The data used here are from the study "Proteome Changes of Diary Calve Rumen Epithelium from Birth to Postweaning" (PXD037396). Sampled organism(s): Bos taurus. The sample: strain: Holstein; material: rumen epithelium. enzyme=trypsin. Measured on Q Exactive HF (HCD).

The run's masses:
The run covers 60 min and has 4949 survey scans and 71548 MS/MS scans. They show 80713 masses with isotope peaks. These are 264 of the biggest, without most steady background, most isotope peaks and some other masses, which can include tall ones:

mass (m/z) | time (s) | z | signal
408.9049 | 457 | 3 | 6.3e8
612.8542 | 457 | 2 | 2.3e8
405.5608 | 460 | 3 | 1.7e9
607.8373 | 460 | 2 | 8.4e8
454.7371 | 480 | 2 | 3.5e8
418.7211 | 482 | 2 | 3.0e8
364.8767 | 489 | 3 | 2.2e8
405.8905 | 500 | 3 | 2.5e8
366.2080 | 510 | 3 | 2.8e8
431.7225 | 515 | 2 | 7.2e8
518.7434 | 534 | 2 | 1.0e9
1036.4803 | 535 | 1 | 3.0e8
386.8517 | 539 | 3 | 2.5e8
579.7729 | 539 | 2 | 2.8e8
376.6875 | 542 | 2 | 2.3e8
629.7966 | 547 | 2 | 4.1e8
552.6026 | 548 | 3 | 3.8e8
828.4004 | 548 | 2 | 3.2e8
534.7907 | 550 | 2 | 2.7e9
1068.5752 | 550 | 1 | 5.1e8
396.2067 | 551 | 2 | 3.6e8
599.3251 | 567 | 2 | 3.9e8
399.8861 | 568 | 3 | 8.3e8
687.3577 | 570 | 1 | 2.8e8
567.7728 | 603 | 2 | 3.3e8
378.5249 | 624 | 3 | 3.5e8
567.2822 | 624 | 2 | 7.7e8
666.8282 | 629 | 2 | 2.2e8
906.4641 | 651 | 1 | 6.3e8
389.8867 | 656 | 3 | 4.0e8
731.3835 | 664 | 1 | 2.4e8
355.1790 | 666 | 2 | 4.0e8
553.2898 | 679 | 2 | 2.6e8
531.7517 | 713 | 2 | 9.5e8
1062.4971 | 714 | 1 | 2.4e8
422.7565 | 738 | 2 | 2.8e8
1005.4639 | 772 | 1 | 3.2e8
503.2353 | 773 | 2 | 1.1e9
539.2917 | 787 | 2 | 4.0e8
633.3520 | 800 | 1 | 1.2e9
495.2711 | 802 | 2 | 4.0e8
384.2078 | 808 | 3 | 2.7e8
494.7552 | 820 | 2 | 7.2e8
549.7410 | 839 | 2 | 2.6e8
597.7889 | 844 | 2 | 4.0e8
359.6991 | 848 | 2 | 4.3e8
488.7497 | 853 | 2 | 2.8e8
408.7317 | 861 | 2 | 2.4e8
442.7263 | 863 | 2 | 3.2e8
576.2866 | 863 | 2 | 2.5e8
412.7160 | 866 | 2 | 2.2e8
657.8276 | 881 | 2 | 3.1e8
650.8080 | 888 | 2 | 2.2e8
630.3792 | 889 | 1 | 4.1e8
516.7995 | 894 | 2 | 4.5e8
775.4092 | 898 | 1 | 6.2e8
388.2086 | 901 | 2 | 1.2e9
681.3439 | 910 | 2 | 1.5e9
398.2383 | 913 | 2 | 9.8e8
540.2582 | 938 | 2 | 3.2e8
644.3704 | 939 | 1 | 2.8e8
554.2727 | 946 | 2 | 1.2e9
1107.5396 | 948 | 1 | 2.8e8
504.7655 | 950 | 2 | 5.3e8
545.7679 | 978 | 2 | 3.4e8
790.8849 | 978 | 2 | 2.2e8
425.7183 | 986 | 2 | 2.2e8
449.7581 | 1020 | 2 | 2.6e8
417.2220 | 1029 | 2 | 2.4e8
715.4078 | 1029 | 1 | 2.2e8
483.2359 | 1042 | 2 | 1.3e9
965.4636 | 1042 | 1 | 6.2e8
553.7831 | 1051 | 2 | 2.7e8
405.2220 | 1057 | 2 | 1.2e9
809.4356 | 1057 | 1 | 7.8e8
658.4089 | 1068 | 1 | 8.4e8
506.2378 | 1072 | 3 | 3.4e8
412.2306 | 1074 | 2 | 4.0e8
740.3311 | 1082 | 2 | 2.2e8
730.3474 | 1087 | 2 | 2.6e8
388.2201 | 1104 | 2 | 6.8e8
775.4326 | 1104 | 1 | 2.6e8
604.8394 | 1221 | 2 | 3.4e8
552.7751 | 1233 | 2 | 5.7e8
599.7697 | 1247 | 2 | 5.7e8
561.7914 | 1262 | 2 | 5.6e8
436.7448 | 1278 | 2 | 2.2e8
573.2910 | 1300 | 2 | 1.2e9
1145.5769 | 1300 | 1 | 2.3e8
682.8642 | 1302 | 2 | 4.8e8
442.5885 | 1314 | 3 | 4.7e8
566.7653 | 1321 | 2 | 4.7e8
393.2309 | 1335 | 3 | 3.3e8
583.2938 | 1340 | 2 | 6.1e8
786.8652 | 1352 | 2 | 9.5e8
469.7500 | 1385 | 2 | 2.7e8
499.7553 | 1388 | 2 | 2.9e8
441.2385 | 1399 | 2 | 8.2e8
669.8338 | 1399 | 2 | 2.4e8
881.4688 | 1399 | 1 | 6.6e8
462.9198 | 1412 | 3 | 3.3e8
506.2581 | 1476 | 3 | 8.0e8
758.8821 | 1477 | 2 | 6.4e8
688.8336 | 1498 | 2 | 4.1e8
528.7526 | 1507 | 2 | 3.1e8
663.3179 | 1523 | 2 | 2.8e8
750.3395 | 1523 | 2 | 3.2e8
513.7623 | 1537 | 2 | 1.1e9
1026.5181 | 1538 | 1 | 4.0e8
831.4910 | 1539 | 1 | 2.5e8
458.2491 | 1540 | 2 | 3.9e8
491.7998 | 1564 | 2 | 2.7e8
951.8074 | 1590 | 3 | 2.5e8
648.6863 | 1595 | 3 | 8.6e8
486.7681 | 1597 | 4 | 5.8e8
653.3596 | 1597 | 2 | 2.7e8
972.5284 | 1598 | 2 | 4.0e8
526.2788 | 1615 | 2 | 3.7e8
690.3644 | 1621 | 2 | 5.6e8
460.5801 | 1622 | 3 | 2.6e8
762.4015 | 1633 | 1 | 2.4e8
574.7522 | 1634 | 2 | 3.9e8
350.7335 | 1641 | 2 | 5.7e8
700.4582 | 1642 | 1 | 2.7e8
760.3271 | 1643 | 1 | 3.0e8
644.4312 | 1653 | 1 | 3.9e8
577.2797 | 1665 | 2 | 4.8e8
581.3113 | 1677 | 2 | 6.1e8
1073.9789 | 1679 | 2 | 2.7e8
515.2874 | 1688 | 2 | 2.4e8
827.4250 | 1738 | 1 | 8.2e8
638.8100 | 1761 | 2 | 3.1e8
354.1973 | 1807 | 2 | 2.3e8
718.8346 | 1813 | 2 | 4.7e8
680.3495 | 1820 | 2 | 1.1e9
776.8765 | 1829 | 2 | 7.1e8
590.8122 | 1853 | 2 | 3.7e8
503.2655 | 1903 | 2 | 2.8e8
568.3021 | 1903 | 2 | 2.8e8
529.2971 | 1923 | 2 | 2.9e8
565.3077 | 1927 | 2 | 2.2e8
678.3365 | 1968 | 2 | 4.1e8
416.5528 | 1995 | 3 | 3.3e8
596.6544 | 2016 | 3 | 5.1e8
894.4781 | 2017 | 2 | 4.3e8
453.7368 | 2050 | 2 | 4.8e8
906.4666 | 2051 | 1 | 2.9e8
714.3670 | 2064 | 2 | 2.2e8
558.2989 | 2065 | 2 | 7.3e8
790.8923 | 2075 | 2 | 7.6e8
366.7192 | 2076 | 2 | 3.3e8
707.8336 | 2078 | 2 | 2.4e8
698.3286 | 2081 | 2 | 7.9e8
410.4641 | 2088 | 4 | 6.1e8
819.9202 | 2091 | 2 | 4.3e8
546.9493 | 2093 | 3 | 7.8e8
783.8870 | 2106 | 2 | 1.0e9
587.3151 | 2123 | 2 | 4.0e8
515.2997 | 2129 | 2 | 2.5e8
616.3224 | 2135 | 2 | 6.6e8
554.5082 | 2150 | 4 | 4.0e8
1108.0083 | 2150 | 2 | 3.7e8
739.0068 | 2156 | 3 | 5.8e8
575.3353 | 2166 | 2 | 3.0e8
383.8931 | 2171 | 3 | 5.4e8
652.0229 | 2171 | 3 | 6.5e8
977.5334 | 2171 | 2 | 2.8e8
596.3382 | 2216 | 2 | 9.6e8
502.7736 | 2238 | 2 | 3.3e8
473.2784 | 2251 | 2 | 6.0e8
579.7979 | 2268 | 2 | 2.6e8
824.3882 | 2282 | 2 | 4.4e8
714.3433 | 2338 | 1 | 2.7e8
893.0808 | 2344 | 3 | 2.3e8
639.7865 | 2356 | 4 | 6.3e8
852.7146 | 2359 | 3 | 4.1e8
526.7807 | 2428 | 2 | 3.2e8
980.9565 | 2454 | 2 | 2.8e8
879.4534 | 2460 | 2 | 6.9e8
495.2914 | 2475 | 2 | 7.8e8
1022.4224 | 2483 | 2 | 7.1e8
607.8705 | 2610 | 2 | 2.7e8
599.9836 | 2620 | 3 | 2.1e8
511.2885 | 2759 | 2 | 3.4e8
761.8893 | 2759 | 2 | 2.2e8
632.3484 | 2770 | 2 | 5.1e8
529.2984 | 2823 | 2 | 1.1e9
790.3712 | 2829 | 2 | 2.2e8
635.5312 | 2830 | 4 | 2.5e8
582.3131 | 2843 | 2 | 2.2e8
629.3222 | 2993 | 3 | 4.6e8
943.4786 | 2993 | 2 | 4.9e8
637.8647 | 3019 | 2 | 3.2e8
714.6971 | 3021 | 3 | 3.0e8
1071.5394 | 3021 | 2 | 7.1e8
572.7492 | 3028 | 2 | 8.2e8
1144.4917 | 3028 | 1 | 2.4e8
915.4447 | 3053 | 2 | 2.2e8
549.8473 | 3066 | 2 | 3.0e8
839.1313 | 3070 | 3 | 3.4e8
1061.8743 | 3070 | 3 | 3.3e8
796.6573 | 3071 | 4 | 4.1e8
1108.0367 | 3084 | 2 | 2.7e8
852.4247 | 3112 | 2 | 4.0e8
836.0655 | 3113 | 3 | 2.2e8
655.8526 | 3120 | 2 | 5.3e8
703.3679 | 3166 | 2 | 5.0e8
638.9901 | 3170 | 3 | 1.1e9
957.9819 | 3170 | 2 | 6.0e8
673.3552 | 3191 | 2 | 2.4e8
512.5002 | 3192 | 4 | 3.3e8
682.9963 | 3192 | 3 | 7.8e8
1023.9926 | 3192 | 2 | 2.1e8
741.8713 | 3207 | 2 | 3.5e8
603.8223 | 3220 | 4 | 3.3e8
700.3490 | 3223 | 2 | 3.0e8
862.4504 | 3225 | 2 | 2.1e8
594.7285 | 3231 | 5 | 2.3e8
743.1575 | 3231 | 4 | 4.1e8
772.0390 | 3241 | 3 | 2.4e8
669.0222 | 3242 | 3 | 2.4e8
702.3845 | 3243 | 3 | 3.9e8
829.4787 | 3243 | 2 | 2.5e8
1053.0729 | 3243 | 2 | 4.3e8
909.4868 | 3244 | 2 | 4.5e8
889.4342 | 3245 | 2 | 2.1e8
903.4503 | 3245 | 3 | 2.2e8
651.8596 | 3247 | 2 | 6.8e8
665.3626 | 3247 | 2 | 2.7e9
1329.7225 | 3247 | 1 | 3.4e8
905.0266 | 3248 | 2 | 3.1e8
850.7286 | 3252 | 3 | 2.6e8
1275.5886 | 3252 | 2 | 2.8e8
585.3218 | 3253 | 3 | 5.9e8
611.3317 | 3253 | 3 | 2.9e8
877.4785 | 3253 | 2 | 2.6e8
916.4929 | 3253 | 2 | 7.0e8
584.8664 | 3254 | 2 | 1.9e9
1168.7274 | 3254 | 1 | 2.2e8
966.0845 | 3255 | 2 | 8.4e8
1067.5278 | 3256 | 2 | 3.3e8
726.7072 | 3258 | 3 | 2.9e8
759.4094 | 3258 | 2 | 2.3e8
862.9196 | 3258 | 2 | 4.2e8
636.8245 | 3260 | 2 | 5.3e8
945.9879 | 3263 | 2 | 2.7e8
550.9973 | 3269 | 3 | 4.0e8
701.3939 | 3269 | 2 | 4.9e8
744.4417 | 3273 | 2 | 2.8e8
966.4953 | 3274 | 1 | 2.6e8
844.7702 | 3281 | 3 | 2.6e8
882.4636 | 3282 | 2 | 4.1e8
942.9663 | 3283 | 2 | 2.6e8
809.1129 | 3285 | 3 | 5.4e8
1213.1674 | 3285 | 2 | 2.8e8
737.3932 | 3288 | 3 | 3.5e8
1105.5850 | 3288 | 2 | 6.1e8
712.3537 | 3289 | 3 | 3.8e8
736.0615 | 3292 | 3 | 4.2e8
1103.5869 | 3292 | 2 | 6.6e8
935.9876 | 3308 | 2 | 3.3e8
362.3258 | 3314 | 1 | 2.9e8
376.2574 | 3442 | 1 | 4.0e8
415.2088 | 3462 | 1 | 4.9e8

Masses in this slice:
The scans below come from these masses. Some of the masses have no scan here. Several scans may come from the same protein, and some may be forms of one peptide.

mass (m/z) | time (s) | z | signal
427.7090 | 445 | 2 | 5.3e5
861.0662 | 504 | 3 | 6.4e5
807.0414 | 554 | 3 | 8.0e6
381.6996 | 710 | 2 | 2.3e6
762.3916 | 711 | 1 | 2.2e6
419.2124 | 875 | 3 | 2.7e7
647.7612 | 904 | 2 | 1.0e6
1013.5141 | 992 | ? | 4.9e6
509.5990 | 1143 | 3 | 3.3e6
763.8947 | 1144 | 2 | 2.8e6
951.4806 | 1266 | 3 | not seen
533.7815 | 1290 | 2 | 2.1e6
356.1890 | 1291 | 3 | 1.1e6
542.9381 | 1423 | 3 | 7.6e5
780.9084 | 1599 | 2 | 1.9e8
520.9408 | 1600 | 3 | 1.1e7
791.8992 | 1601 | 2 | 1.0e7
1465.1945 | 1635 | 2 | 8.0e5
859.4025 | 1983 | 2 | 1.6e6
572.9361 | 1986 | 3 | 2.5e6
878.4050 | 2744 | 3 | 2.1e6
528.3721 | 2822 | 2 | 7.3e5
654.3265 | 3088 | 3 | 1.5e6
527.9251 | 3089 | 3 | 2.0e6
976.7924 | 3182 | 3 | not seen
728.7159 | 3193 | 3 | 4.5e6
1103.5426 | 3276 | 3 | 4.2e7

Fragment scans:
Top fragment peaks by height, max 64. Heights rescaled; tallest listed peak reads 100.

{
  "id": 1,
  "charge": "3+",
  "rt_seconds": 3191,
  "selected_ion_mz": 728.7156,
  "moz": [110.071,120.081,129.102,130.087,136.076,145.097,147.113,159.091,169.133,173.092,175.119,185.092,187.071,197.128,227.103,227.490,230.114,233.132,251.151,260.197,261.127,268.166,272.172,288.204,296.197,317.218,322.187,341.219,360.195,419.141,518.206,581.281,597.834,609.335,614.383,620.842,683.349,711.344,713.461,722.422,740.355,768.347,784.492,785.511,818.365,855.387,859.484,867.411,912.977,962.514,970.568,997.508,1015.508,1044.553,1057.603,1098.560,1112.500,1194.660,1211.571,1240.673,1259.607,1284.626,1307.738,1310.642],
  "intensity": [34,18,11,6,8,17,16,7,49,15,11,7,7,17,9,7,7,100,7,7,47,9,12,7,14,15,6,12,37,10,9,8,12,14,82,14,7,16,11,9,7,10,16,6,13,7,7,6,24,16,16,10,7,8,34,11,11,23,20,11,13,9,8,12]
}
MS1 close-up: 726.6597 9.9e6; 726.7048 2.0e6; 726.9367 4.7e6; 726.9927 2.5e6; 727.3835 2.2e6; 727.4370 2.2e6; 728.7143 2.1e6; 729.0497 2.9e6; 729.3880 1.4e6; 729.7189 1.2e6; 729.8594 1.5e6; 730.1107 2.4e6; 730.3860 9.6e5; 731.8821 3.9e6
Best hit: M(+15.99)LVSSEDVLHSWAVPSLGLK
Confidence in the match: 0.99
Protein: Cytochrome c oxidase subunit 2 (MT-CO2, P68530)
Fragment assignments:
  147.11 y1
  260.20 y2
  317.22 y3
  614.38 y6
  713.46 y7
  784.49 y8
  970.57 y9
  1057.60 y10
  1194.66 y11
  597.83 y11²⁺
  1307.74 y12
  912.98 y17²⁺
  962.51 y18²⁺
  261.13 b2
  360.20 b3
  129.10 y1-H2O
  130.09 y1-NH3
  197.13 b2-CH4SO
  296.20 b3-CH4SO
  233.13 a2
  185.09 int. PS
  251.15 int. LH
  268.17 int. AVP
  419.14 int. SSED
  110.07 immonium H
  159.09 immonium W

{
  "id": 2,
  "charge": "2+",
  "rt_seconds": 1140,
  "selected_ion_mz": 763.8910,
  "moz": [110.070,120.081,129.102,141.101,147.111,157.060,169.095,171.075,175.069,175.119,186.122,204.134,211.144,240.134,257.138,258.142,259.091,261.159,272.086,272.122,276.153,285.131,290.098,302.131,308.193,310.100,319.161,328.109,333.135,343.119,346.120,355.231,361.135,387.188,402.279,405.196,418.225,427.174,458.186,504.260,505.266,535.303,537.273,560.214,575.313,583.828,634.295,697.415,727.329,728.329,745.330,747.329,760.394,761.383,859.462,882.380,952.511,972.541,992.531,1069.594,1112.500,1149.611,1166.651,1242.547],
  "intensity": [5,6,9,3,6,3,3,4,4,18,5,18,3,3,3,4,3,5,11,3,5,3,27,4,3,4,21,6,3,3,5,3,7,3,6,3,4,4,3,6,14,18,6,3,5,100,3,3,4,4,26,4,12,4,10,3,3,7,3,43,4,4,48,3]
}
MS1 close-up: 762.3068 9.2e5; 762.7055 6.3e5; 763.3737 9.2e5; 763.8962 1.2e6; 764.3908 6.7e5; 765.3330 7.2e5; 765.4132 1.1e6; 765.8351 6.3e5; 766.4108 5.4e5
Best hit: SSDAPPLVNEDVKR
Confidence in the match: 0.99
Protein: Dolichyl-diphosphooligosaccharide--protein glycosyltransferase subunit 1 (RPN1, A0AAA9TFB6)
Fragment assignments:
  175.12 y1
  402.28 y3
  760.39 y6
  859.46 y7
  972.54 y8
  1069.59 y9
  535.30 y9²⁺
  1166.65 y10
  583.83 y10²⁺
  175.07 b2
  290.10 b3
  361.14 b4
  458.19 b5
  575.31 y10-NH3²⁺
  157.06 b2-H2O
  272.09 b3-H2O
  141.10 int. AP-CO
  169.10 int. AP
  211.14 int. PL

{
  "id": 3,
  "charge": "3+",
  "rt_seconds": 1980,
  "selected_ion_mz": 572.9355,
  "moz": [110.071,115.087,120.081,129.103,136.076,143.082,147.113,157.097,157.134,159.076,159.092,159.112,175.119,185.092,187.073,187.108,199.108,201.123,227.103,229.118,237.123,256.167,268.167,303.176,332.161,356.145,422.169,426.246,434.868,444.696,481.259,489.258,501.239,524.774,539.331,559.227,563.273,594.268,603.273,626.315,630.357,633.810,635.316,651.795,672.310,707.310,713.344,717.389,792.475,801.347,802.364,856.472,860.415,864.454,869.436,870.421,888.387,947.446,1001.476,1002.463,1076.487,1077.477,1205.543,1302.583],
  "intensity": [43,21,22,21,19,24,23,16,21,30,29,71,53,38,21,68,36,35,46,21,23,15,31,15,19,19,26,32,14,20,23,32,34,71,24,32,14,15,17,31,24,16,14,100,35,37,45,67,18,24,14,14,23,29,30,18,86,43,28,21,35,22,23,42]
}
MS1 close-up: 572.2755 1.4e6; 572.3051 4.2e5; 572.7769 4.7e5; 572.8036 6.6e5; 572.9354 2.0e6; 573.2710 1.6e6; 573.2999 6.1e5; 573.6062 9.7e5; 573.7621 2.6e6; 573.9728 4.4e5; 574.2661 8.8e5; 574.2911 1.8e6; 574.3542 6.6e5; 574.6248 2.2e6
Best hit: VSVEPEESFSHWQR
Confidence in the match: 0.99
Protein: Sulfite oxidase, mitochondrial (SUOX, Q3MHX0)
Fragment assignments:
  175.12 y1
  303.18 y2
  489.26 y3
  626.32 y4
  713.34 y5
  860.42 y6
  947.45 y7
  1076.49 y8
  1205.54 y9
  603.27 y9²⁺
  1302.58 y10
  651.80 y10²⁺
  187.11 b2
  594.27 y9-H2O²⁺
  707.31 y11-H2O²⁺
  268.17 b3-H2O
  159.11 a2
  356.15 int. EPE
  110.07 immonium H
  120.08 immonium F
  159.09 immonium W

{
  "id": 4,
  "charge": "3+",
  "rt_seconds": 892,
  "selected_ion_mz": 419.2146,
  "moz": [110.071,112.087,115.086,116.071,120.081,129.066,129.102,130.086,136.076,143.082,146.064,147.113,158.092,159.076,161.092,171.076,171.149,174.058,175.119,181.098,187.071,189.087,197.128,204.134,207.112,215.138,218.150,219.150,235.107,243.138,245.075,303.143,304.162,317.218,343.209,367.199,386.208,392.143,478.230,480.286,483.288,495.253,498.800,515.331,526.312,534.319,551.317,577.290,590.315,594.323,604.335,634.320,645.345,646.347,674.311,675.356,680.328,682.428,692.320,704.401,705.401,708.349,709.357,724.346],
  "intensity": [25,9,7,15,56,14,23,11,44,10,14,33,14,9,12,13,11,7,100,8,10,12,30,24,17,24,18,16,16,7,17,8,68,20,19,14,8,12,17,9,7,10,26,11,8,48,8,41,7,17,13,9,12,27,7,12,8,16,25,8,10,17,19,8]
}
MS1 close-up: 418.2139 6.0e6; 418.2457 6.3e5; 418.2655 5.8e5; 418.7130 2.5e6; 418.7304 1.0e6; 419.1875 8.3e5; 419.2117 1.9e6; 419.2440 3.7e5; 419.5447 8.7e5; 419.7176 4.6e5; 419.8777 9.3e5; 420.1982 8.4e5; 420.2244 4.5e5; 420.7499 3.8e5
Best hit: EIGEATEHLTR
Confidence in the match: 0.90
Protein: Laminin subunit beta-2 (LAMB2, E1BDK6)
Fragment assignments:
  175.12 y1
  526.31 y4
  243.14 b2
  158.09 y1-NH3
  215.14 a2
  110.07 immonium H
  112.09 immonium R-NH3

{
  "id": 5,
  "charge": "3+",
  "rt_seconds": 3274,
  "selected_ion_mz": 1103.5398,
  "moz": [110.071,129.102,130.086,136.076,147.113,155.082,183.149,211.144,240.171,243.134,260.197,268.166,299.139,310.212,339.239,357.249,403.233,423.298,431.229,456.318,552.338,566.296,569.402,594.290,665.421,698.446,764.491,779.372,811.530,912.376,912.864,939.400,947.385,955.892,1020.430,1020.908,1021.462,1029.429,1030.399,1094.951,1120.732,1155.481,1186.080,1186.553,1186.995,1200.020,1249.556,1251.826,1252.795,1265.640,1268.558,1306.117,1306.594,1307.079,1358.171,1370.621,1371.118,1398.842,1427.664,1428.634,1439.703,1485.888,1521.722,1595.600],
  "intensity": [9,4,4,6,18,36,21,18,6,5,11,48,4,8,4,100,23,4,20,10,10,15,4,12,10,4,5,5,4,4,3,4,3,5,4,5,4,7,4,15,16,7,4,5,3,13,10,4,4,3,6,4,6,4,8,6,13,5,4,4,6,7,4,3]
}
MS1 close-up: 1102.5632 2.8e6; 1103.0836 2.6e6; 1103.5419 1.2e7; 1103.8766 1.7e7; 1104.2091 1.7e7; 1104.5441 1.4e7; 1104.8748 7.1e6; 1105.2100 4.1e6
Best hit: PGLYYGQC(+57.02)SEIC(+57.02)GSNHSFMPIVLELVPLK
Confidence in the match: 0.99
Protein: Cytochrome c oxidase subunit 2 (MT-CO2, P68530)
Fragment assignments:
  147.11 y1
  260.20 y2
  357.25 y3
  456.32 y4
  569.40 y5
  698.45 y6
  811.53 y7
  1120.73 y10
  1398.84 y12
  1485.89 y13
  1265.64 y22²⁺
  1358.17 y24²⁺
  1439.70 y25²⁺
  155.08 b2
  268.17 b3
  431.23 b4
  594.29 b5
  779.37 b7
  939.40 b8
  1155.48 b10
  1268.56 b11
  912.38 b16²⁺
  955.89 b17²⁺
  1029.43 b18²⁺
  1094.95 b19²⁺
  1200.02 b21²⁺
  1249.56 b22²⁺
  1370.62 b24²⁺
  129.10 y1-H2O
  130.09 y1-NH3
  339.24 y3-H2O
  947.39 b17-NH3²⁺
  1020.43 b18-H2O²⁺
  1020.91 b18-NH3²⁺
  240.17 a3
  403.23 a4
  566.30 a5
  183.15 int. PI-CO
  211.14 int. PI
  243.13 int. EI
  310.21 int. PIV
  423.30 int. PIVL
  552.34 int. PIVLE
  665.42 int. PIVLEL
  110.07 immonium H
  136.08 immonium Y
  1371.12 b24²⁺ 13C

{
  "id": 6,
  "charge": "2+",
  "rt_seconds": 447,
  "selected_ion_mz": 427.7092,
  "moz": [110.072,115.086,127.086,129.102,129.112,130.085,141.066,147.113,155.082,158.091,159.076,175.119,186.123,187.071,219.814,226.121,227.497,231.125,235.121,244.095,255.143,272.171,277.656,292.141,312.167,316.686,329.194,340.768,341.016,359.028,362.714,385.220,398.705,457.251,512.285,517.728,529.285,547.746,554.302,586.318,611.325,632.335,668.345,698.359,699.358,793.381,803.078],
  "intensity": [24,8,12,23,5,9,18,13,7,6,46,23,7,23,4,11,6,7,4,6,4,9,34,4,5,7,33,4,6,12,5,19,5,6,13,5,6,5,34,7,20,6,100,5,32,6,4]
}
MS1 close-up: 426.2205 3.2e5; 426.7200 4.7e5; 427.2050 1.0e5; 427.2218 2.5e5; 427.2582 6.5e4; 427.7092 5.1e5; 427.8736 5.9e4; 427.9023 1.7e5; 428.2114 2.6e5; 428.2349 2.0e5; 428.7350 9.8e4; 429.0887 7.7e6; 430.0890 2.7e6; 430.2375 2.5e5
Best hit: GEGGPQGPR
Confidence in the match: 0.99
Protein: Collagen alpha-1(I) chain (COL1A1, P02453)
Fragment assignments:
  175.12 y1
  272.17 y2
  329.19 y3
  457.25 y4
  554.30 y5
  277.66 y5²⁺
  611.33 y6
  668.35 y7
  187.07 b2
  244.10 b3
  158.09 y1-NH3
  255.14 y2-NH3
  312.17 y3-NH3
  159.08 a2
  127.09 int. GP-CO
  155.08 int. GP
  129.11 immonium R

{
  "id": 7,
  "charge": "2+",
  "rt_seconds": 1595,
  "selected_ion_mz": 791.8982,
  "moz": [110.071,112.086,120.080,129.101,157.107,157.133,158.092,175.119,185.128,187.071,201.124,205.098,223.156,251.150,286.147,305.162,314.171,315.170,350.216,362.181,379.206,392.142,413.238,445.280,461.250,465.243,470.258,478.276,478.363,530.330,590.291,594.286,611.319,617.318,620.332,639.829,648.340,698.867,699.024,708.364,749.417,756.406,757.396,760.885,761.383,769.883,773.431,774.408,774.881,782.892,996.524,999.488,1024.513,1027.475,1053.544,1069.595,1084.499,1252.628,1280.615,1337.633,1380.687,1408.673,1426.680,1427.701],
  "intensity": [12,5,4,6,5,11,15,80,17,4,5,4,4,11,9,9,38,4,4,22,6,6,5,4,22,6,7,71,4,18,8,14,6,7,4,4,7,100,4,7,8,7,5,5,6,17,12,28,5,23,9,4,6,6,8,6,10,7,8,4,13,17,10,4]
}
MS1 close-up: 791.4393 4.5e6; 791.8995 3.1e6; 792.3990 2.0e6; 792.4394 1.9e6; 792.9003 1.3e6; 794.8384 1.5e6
Best hit: unassigned

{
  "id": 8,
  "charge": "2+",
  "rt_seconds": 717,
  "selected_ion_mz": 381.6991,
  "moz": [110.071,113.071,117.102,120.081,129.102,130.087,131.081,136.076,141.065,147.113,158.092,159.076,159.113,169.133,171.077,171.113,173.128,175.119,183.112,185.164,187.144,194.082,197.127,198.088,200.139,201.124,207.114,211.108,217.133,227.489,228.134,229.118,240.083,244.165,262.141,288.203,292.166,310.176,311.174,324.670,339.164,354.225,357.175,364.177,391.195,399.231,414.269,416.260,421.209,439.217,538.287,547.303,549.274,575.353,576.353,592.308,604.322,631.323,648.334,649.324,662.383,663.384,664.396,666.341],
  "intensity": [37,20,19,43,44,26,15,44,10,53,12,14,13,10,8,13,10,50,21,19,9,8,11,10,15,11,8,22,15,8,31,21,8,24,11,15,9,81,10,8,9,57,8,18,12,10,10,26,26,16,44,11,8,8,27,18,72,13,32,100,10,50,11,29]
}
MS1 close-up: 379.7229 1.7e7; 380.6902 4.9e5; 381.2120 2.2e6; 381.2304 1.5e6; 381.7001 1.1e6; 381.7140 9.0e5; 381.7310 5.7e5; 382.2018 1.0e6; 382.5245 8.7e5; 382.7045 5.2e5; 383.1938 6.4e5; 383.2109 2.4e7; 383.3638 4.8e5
Best hit: GTGMQIR
Confidence in the match: 0.85
Other possibilities: something else - 0.15
Protein: DnaJ homolog subfamily A member 1 (DNAJA1, Q5E954)
Fragment assignments:
  175.12 y1
  288.20 y2
  416.26 y3
  547.30 y4
  604.32 y5
  159.08 b2
  158.09 y1-NH3
  399.23 y3-NH3
  141.07 b2-H2O
  198.09 b3-H2O
  131.08 a2

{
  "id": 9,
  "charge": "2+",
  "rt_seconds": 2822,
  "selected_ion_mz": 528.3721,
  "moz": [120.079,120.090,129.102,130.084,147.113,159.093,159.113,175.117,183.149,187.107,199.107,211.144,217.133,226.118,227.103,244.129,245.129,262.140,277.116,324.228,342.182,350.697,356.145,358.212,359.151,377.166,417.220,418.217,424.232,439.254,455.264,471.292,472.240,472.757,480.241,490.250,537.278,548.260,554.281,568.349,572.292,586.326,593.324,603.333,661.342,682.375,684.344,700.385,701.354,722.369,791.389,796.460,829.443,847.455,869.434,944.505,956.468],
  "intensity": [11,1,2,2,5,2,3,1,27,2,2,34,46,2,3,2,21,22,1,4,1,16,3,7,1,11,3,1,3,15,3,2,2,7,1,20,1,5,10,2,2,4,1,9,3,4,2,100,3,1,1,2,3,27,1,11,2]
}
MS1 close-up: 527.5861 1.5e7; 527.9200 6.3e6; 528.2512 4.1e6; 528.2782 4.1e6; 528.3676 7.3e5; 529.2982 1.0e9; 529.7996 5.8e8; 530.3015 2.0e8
Best hit: unidentified
A peptide near this m/z would explain some peaks: LPFPIIDDK (2+), giving y1 147.11, b2 211.14, y2 262.14, b3 358.21, y3 377.17, b4 455.26, y4 490.25, b5 568.35, y5 603.33, y6 700.39, b7 796.46, y7 847.46, y8 944.51

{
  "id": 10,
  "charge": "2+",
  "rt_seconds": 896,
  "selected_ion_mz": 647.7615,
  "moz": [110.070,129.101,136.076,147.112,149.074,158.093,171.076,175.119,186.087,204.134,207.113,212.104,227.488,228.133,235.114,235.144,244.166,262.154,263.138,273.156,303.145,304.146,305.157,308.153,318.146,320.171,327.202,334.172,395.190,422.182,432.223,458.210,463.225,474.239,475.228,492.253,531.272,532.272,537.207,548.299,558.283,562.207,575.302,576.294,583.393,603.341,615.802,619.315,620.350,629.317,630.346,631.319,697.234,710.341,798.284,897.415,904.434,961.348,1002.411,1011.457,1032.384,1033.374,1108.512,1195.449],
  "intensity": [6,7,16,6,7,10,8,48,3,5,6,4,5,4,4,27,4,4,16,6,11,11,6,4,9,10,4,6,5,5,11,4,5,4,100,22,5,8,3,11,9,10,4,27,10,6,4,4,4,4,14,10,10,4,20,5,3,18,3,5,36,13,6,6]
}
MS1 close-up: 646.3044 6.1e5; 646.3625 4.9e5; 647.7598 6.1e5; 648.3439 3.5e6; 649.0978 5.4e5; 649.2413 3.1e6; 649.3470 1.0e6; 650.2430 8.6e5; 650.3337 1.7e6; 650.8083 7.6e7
Best hit: VYAYTC(+57.02)DC(+57.02)SR
Confidence in the match: 0.99
Protein: Short chain dehydrogenase/reductase family 16C member 5 (SDR16C5, A0A3Q1MMM9)
Fragment assignments:
  175.12 y1
  262.15 y2
  422.18 y3
  537.21 y4
  697.23 y5
  798.28 y6
  961.35 y7
  1032.38 y8
  1195.45 y9
  263.14 b2
  334.17 b3
  1033.37 b8
  158.09 y1-NH3
  235.14 a2
  136.08 immonium Y

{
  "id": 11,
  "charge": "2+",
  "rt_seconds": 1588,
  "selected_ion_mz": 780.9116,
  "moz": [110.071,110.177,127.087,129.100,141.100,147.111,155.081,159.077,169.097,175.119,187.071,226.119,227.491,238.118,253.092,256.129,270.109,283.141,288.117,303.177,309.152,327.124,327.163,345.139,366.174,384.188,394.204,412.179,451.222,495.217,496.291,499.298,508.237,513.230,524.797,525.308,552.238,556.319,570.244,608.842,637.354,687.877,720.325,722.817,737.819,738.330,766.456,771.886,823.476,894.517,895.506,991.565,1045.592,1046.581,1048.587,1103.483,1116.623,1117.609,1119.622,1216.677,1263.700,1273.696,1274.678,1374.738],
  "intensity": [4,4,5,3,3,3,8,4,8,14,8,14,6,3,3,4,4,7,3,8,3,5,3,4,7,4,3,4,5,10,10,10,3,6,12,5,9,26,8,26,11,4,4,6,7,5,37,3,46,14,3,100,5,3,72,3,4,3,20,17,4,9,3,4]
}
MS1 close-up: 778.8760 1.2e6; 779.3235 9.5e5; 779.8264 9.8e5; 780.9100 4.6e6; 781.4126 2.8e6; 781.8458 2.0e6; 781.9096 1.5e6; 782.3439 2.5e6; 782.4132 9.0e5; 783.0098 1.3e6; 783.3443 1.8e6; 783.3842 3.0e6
Best hit: GETGPAGPAGPIGPVGAR
Confidence in the match: 0.99
Protein: Collagen alpha-1(I) chain (COL1A1, P02453)
Fragment assignments:
  175.12 y1
  303.18 y3
  499.30 y5
  556.32 y6
  766.46 y8
  823.48 y9
  894.52 y10
  991.57 y11
  496.29 y11²⁺
  1048.59 y12
  524.80 y12²⁺
  1119.62 y13
  1216.68 y14
  608.84 y14²⁺
  1273.70 y15
  637.35 y15²⁺
  1374.74 y16
  687.88 y16²⁺
  187.07 b2
  288.12 b3
  345.14 b4
  513.23 b6
  570.24 b7
  270.11 b3-H2O
  495.22 b6-H2O
  552.24 b7-H2O
  720.33 b9-H2O
  159.08 a2
  127.09 int. GP-CO
  141.10 int. PA-CO
  155.08 int. GP
  169.10 int. PA
  226.12 int. GPA
  238.12 int. TGP-H2O
  256.13 int. TGP
  283.14 int. GPAG
  327.16 int. TGPA

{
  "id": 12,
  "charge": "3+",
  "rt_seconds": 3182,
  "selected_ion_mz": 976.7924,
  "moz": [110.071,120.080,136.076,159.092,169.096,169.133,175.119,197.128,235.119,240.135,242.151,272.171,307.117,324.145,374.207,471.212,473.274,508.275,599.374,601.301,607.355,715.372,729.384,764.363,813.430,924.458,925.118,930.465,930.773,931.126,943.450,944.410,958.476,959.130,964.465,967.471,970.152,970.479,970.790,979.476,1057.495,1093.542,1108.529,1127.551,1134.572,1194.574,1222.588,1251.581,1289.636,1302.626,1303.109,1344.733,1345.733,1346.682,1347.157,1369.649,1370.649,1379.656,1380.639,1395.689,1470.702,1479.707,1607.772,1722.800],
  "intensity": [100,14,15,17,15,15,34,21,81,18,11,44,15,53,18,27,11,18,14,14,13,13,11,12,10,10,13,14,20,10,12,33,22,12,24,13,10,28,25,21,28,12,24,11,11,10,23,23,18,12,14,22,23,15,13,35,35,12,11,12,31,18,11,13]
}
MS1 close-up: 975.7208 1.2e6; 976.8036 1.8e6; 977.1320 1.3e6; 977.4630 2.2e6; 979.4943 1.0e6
Best hit: WHFLQSQDSATFDLGHLYEEYQGR with an M+1 precursor
Confidence in the match: 0.85
Other possibilities: something else - 0.15
Protein: Keratin, type II cytoskeletal 80 (KRT80, A0JND2) (or a close relative)
Fragment assignments:
  175.12 y1
  944.41 y7
  1057.50 y8
  1194.57 y9
  1251.58 y10
  1479.71 y12
  943.45 y16²⁺
  1302.63 y22²⁺
  324.15 b2
  471.21 b3
  970.79 precursor-NH3³⁺
  110.07 immonium H
  120.08 immonium F
  136.08 immonium Y
  159.09 immonium W

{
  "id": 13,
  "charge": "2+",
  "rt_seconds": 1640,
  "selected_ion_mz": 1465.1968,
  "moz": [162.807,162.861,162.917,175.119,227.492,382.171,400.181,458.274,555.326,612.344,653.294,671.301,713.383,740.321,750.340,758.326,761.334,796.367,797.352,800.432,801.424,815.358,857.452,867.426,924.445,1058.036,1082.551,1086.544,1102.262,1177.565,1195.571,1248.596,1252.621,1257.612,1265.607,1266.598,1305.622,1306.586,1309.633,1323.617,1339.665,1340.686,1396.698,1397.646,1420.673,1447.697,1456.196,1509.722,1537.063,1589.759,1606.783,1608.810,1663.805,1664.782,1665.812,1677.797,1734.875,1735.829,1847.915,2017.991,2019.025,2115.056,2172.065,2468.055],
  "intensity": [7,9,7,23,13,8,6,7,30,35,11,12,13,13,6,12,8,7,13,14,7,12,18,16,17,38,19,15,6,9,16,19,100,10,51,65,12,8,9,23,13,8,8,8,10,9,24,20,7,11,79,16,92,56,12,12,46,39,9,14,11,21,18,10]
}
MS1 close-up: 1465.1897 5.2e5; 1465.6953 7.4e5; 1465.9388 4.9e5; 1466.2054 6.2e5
Best hit: GPTGSP(+15.99)GTSGPP(+15.99)GLAGPP(+15.99)GSP(+15.99)GPQGSTGPP(+15.99)GIR
Confidence in the match: 0.70
Other possibilities: something else - 0.30
Protein: Collagen type V alpha 2 chain (COL5A2, F1N2Y2), if the peptide is right
Fragment assignments:
  175.12 y1
  458.27 y4
  555.33 y5
  612.34 y6
  713.38 y7
  800.43 y8
  857.45 y9
  1082.55 y11
  1252.62 y13
  1339.67 y14
  1396.70 y15
  1509.72 y16
  1606.78 y17
  1663.81 y18
  1734.88 y19
  1847.92 y20
  2017.99 y22
  2115.06 y23
  1058.04 y23²⁺
  2172.07 y24
  1086.54 y24²⁺
  1265.61 y28²⁺
  400.18 b5
  671.30 b8
  758.33 b9
  815.36 b10
  1195.57 b14
  1266.60 b15
  1323.62 b16
  1420.67 b17
  1677.80 b20
  1589.76 y17-NH3
  382.17 b5-H2O
  653.29 b8-H2O
  740.32 b9-H2O
  797.35 b10-H2O
  1177.57 b14-H2O
  1248.60 b15-H2O
  1305.62 b16-H2O
  1456.20 precursor-H2O²⁺

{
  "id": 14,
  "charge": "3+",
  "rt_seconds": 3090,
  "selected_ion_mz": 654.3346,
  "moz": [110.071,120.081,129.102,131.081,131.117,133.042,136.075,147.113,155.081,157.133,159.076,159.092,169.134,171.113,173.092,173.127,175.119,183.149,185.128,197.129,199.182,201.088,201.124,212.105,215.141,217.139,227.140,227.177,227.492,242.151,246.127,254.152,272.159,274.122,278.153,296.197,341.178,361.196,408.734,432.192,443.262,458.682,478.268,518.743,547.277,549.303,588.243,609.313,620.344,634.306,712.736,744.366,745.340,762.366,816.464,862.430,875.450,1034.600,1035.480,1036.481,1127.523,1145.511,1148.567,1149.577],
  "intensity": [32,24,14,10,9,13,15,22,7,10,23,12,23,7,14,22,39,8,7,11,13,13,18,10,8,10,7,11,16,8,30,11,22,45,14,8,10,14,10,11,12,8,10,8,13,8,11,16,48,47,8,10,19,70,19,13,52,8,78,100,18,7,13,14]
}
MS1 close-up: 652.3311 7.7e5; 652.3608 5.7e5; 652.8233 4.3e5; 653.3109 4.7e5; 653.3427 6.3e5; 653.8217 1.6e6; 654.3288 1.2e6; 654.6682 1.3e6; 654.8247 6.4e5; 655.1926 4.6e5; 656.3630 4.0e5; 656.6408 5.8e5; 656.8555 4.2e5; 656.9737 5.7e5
Best hit: EAILMHFSTDPVAASIMK
Confidence in the match: 0.90
Protein: UBX domain-containing protein 6 (UBXN6, Q2KIJ6)
Fragment assignments:
  147.11 y1
  278.15 y2
  478.27 y4
  549.30 y5
  620.34 y6
  816.46 y8
  408.73 y8²⁺
  201.09 b2
  1145.51 b10
  129.10 y1-H2O
  1127.52 b10-H2O
  173.09 a2
  110.07 immonium H
  120.08 immonium F
Probably mixed in: SAIC(+57.02)IQSWWR (2+), giving b2 159.08, y1 175.12, b3 272.16, y2 361.20, b4 432.19, y3 547.28, y4 634.31, y5 762.37, y6 875.45, y7 1035.48, y8 1148.57

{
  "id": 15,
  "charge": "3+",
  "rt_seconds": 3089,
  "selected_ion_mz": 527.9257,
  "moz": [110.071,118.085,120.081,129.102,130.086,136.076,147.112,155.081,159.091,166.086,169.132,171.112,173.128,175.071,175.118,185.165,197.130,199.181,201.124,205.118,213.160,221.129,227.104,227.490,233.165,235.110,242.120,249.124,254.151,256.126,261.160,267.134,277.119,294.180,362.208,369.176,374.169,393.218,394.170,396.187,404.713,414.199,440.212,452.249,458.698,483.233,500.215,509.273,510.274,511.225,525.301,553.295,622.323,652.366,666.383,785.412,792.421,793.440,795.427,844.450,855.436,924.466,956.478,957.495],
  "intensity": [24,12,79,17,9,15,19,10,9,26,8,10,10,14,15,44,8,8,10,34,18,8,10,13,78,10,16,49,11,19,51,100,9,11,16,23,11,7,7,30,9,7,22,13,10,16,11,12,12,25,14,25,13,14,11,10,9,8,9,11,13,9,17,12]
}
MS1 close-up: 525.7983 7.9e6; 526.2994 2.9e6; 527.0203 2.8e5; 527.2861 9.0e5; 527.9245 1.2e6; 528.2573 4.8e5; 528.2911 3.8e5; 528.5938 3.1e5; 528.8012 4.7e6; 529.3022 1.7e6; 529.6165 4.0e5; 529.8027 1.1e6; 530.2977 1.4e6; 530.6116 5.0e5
Best hit: none found

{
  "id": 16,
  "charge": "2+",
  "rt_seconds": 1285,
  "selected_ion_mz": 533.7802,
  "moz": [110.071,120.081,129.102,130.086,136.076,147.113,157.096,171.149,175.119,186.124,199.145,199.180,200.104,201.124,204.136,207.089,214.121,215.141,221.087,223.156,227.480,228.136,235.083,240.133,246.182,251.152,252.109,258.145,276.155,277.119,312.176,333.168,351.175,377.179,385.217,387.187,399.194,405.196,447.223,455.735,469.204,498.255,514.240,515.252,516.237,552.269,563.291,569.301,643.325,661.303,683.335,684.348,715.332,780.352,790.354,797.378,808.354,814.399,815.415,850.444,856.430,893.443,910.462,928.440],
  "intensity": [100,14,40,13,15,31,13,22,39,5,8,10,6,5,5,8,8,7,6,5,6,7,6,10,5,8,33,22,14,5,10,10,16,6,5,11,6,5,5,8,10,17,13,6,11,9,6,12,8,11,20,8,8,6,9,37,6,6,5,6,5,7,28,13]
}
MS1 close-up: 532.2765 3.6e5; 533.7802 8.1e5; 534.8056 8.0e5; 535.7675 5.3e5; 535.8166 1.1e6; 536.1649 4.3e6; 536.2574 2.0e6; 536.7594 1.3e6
Best hit: GVLNNAWHR
Confidence in the match: 0.99
Protein: Sulfite oxidase, mitochondrial (SUOX, Q3MHX0)
Fragment assignments:
  175.12 y1
  312.18 y2
  498.26 y3
  683.34 y5
  797.38 y6
  399.19 y6²⁺
  910.46 y7
  455.74 y7²⁺
  157.10 b2
  569.30 b6
  780.35 y6-NH3
  893.44 y7-NH3
  447.22 y7-NH3²⁺
  129.10 a2
  110.07 immonium H

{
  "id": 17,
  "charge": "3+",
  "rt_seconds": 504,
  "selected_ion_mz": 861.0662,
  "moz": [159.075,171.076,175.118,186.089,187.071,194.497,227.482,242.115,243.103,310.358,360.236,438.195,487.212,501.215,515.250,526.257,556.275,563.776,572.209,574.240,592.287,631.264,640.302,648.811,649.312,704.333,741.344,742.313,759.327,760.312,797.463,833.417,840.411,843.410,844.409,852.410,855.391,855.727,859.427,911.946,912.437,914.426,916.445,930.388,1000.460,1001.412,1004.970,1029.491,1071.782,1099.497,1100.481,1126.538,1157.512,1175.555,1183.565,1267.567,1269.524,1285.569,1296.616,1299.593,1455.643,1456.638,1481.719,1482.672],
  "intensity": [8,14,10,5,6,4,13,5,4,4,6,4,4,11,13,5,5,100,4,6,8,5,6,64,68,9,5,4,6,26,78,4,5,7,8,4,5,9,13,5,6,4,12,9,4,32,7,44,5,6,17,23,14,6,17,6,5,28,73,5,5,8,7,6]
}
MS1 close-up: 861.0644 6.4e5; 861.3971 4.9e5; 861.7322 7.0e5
Best hit: GDTGAKGEP(+15.99)GP(+15.99)TGIQGPP(+15.99)GP(+15.99)AGEEGKR
Confidence in the match: 0.35
Other possibilities: something else - 0.65
Protein: Collagen alpha-1(I) chain (COL1A1, P02453), if the peptide is right
Fragment assignments:
  175.12 y1
  360.24 y3
  859.43 y8
  916.45 y9
  1029.49 y10
  515.25 y10²⁺
  1126.54 y11
  563.78 y11²⁺
  1183.57 y12
  592.29 y12²⁺
  1481.72 y15
  1100.48 b12
  1157.51 b13
  855.39 precursor-NH3³⁺
  242.12 int. GP(+15.99)A
  855.73 precursor-NH3³⁺ 13C

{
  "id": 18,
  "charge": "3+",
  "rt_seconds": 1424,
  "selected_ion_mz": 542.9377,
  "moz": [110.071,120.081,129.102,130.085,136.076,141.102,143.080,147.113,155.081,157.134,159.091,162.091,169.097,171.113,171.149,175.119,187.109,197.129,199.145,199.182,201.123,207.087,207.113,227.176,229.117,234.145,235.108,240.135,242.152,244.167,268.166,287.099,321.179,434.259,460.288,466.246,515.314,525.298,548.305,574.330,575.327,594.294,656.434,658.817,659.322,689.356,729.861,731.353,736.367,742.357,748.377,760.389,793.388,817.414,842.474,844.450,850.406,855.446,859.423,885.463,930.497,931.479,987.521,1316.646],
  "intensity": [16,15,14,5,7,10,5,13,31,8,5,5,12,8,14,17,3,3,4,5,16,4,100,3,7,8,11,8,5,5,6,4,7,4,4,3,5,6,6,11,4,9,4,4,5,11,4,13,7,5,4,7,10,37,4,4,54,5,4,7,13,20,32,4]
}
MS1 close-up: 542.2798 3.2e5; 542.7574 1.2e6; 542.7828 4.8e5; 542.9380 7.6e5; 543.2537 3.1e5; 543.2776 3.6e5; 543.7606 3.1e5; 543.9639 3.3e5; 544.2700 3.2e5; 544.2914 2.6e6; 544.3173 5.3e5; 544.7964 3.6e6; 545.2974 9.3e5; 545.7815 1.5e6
Best hit: PAAAGGGDVSLHNFSAR
Confidence in the match: 0.99
Protein: Proteasome assembly chaperone 4 (PSMG4, F1MDD0)
Fragment assignments:
  175.12 y1
  594.29 y5
  731.35 y6
  844.45 y7
  931.48 y8
  466.25 y8²⁺
  1316.65 y13
  658.82 y13²⁺
  729.86 y15²⁺
  169.10 b2
  240.14 b3
  141.10 a2
  287.10 int. GGGD
  110.07 immonium H
  120.08 immonium F
  659.32 y13²⁺ 13C

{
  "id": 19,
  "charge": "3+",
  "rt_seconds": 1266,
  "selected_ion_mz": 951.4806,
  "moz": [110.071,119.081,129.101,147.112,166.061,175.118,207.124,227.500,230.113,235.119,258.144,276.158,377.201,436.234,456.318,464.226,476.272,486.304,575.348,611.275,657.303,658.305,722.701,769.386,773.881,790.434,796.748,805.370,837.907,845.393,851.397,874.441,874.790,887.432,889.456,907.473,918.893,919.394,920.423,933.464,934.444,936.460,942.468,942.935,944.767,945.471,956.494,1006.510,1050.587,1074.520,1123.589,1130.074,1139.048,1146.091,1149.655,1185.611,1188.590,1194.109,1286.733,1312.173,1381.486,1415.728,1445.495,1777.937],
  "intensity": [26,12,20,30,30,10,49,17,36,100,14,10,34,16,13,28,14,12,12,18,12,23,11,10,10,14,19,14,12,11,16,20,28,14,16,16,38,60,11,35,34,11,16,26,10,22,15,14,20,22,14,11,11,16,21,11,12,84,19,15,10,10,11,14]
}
Best hit: TQPHPGAEQQPQQHHVFISQVVTEK with an M+2 precursor
Confidence in the match: 0.90
Protein: Protein transport protein Sec31A (SEC31A, A0AAA9SZZ0)
Fragment assignments:
  147.11 y1
  276.16 y2
  377.20 y3
  476.27 y4
  575.35 y5
  790.43 y7
  1050.59 y9
  1149.66 y10
  1286.73 y11
  1194.11 y21²⁺
  874.44 y23³⁺
  230.11 b2
  464.23 b4
  851.40 b15²⁺
  1074.52 b19²⁺
  129.10 y1-H2O
  258.14 y2-H2O
  1185.61 y21-NH3²⁺
  436.23 a4
  110.07 immonium H

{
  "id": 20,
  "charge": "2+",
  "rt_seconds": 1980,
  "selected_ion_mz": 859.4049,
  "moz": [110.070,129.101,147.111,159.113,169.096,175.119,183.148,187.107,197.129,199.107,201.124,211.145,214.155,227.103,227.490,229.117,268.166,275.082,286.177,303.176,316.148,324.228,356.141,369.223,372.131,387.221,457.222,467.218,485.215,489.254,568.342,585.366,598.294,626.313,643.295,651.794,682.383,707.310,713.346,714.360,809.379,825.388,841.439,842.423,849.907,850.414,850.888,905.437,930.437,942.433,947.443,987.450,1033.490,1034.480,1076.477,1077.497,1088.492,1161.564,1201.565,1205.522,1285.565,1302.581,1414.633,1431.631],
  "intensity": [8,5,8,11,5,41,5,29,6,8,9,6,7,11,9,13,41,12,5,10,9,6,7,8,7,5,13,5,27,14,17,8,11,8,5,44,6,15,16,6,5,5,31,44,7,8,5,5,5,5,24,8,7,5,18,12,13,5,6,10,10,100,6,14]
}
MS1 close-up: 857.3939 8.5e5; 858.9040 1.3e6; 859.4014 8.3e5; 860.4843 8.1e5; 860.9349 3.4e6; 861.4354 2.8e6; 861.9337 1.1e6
Best hit: VSVEPEESFSHWQR with an M+1 precursor
Confidence in the match: 0.99
Protein: Sulfite oxidase, mitochondrial (SUOX, Q3MHX0)
Fragment assignments:
  175.12 y1
  303.18 y2
  489.25 y3
  626.31 y4
  713.35 y5
  947.44 y7
  1076.48 y8
  1205.52 y9
  1302.58 y10
  651.79 y10²⁺
  1431.63 y11
  187.11 b2
  286.18 b3
  1414.63 b12
  1285.57 y10-NH3
  707.31 y11-H2O²⁺
  169.10 b2-H2O
  268.17 b3-H2O
  159.11 a2
  199.11 int. EP-CO
  201.12 int. VE-CO
  227.10 int. EP
  229.12 int. VE
  316.15 int. SVE
  356.14 int. EPE
  110.07 immonium H

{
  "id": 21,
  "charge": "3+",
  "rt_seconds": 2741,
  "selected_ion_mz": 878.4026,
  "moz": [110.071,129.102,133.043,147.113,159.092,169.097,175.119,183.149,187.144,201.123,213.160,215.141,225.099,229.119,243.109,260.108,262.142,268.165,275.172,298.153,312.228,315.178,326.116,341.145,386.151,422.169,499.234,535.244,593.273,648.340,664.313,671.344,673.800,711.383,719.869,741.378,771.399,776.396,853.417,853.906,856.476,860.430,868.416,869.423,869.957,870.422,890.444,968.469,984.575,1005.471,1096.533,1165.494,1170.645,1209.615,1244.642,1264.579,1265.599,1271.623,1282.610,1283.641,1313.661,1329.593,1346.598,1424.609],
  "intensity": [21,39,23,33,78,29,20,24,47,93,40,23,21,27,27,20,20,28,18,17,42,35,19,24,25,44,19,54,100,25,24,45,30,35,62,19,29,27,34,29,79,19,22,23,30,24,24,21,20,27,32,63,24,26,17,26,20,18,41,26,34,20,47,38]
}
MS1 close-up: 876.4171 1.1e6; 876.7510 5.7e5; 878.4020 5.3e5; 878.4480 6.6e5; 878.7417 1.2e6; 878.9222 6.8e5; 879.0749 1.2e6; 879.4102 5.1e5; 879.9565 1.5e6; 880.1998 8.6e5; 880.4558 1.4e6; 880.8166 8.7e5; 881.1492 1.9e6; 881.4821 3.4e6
Best hit: DIWKPAPC(+57.02)QIC(+57.02)VC(+57.02)DNGAILC(+57.02)DK
Confidence in the match: 0.99
Protein: Collagen type V alpha 2 chain (COL5A2, F1N2Y2)
Fragment assignments:
  147.11 y1
  262.14 y2
  422.17 y3
  535.24 y4
  648.34 y5
  776.40 y7
  890.44 y8
  1005.47 y9
  1165.49 y10
  1264.58 y11
  1424.61 y12
  229.12 b2
  711.38 b6
  968.47 b8
  1096.53 b9
  1209.62 b10
  129.10 y1-H2O
  201.12 a2
  243.11 int. NGA
  386.15 int. PC(+57.02)Q
  499.23 int. PC(+57.02)QI
  133.04 immonium C(cam)
  159.09 immonium W

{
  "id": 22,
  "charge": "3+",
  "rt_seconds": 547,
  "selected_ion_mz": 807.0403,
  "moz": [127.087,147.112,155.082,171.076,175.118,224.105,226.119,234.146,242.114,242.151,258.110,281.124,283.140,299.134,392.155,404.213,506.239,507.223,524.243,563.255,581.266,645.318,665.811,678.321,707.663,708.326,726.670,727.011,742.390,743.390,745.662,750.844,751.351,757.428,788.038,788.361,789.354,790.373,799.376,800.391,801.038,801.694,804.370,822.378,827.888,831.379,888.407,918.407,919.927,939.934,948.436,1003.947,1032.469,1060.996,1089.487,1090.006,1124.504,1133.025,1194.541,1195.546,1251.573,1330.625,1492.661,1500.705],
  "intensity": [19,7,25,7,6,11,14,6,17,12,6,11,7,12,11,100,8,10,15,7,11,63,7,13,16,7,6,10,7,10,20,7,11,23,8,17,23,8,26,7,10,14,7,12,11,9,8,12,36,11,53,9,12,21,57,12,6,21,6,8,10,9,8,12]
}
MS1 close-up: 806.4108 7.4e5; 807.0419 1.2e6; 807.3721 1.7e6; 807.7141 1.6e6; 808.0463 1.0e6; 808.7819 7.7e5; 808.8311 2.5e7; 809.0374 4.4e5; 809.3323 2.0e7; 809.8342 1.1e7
Best hit: GPSGPQGPSGPP(+15.99)GP(+15.99)KGNSGEP(+15.99)GAP(+15.99)GSK
Confidence in the match: 0.75
Other possibilities: something else - 0.25
Protein: Collagen alpha-1(I) chain (COL1A1, P02453), if the peptide is right
Fragment assignments:
  147.11 y1
  234.15 y2
  404.21 y4
  645.32 y7
  831.38 y9
  918.41 y10
  1500.71 y16
  750.84 y16²⁺
  799.38 y17²⁺
  827.89 y18²⁺
  919.93 y20²⁺
  948.44 y21²⁺
  1061.00 y23²⁺
  726.67 y24³⁺
  1133.03 y25²⁺
  788.04 y26³⁺
  155.08 b2
  242.11 b3
  299.13 b4
  524.24 b6
  581.27 b7
  678.32 b8
  822.38 b10
  1032.47 b12
  1089.49 b13
  1330.63 b15
  665.81 b15²⁺
  751.35 b17²⁺
  790.37 y17-H2O²⁺
  939.93 y21-NH3²⁺
  1003.95 y22-NH3²⁺
  1124.50 y25-NH3²⁺
  224.11 b3-H2O
  281.12 b4-H2O
  506.24 b6-H2O
  507.22 b6-NH3
  563.26 b7-H2O
  804.37 b10-H2O
  127.09 a2
  801.04 precursor-H2O³⁺
  171.08 int. P(+15.99)G
  226.12 int. PQ
  242.15 int. P(+15.99)K
  258.11 int. P(+15.99)GS
  283.14 int. GPQ

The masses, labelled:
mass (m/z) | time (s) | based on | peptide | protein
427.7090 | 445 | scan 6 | GEGGPQGPR | COL1A1
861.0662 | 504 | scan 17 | GDTGAKGEP(+15.99)GP(+15.99)TGIQGPP(+15.99)GP(+15.99)AGEEGKR (only a guess) | COL1A1, if the peptide is right
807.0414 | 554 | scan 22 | GPSGPQGPSGPP(+15.99)GP(+15.99)KGNSGEP(+15.99)GAP(+15.99)GSK (uncertain) | COL1A1, if the peptide is right
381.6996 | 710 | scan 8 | GTGMQIR | DNAJA1
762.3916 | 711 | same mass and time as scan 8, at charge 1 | GTGMQIR | DNAJA1
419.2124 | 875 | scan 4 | EIGEATEHLTR | LAMB2
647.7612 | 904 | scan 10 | VYAYTC(+57.02)DC(+57.02)SR | SDR16C5
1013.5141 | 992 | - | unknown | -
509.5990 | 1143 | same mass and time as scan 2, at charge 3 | SSDAPPLVNEDVKR | RPN1
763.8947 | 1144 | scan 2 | SSDAPPLVNEDVKR | RPN1
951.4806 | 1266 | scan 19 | TQPHPGAEQQPQQHHVFISQVVTEK with an M+2 precursor | SEC31A
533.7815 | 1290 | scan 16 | GVLNNAWHR | SUOX
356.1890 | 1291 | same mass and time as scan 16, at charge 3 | GVLNNAWHR | SUOX
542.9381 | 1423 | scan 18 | PAAAGGGDVSLHNFSAR | PSMG4
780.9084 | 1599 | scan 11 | GETGPAGPAGPIGPVGAR | COL1A1
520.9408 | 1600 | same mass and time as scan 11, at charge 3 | GETGPAGPAGPIGPVGAR | COL1A1
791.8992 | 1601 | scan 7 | unknown | -
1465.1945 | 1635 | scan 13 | GPTGSP(+15.99)GTSGPP(+15.99)GLAGPP(+15.99)GSP(+15.99)GPQGSTGPP(+15.99)GIR (uncertain) | COL5A2, if the peptide is right
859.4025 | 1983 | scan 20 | VSVEPEESFSHWQR with an M+1 precursor | SUOX
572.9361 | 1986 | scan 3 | VSVEPEESFSHWQR | SUOX
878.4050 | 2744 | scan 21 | DIWKPAPC(+57.02)QIC(+57.02)VC(+57.02)DNGAILC(+57.02)DK | COL5A2
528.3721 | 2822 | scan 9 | unknown | -
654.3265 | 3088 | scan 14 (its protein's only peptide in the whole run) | EAILMHFSTDPVAASIMK | UBXN6 (rests on one peptide)
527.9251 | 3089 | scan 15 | unknown | -
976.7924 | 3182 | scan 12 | WHFLQSQDSATFDLGHLYEEYQGR with an M+1 precursor | KRT80 (or a close relative)
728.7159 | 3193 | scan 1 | M(+15.99)LVSSEDVLHSWAVPSLGLK | MT-CO2
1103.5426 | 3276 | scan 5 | PGLYYGQC(+57.02)SEIC(+57.02)GSNHSFMPIVLELVPLK | MT-CO2

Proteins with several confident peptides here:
- Scans 1 and 5: 2 peptides of Cytochrome c oxidase subunit 2 (MT-CO2, P68530). These scans cover residues 152-171 and 189-217 of its 227 residues.
- Scans 3, 16 and 20: 2 peptides of Sulfite oxidase, mitochondrial (SUOX, Q3MHX0). These scans cover residues 386-399 and 532-540 of its 547 residues.
- Scans 6 and 11: 2 peptides of Collagen alpha-1(I) chain (COL1A1, P02453). These scans cover residues 352-360 and 1066-1083 of its 1463 residues. Scans 17 and 22 may belong here too.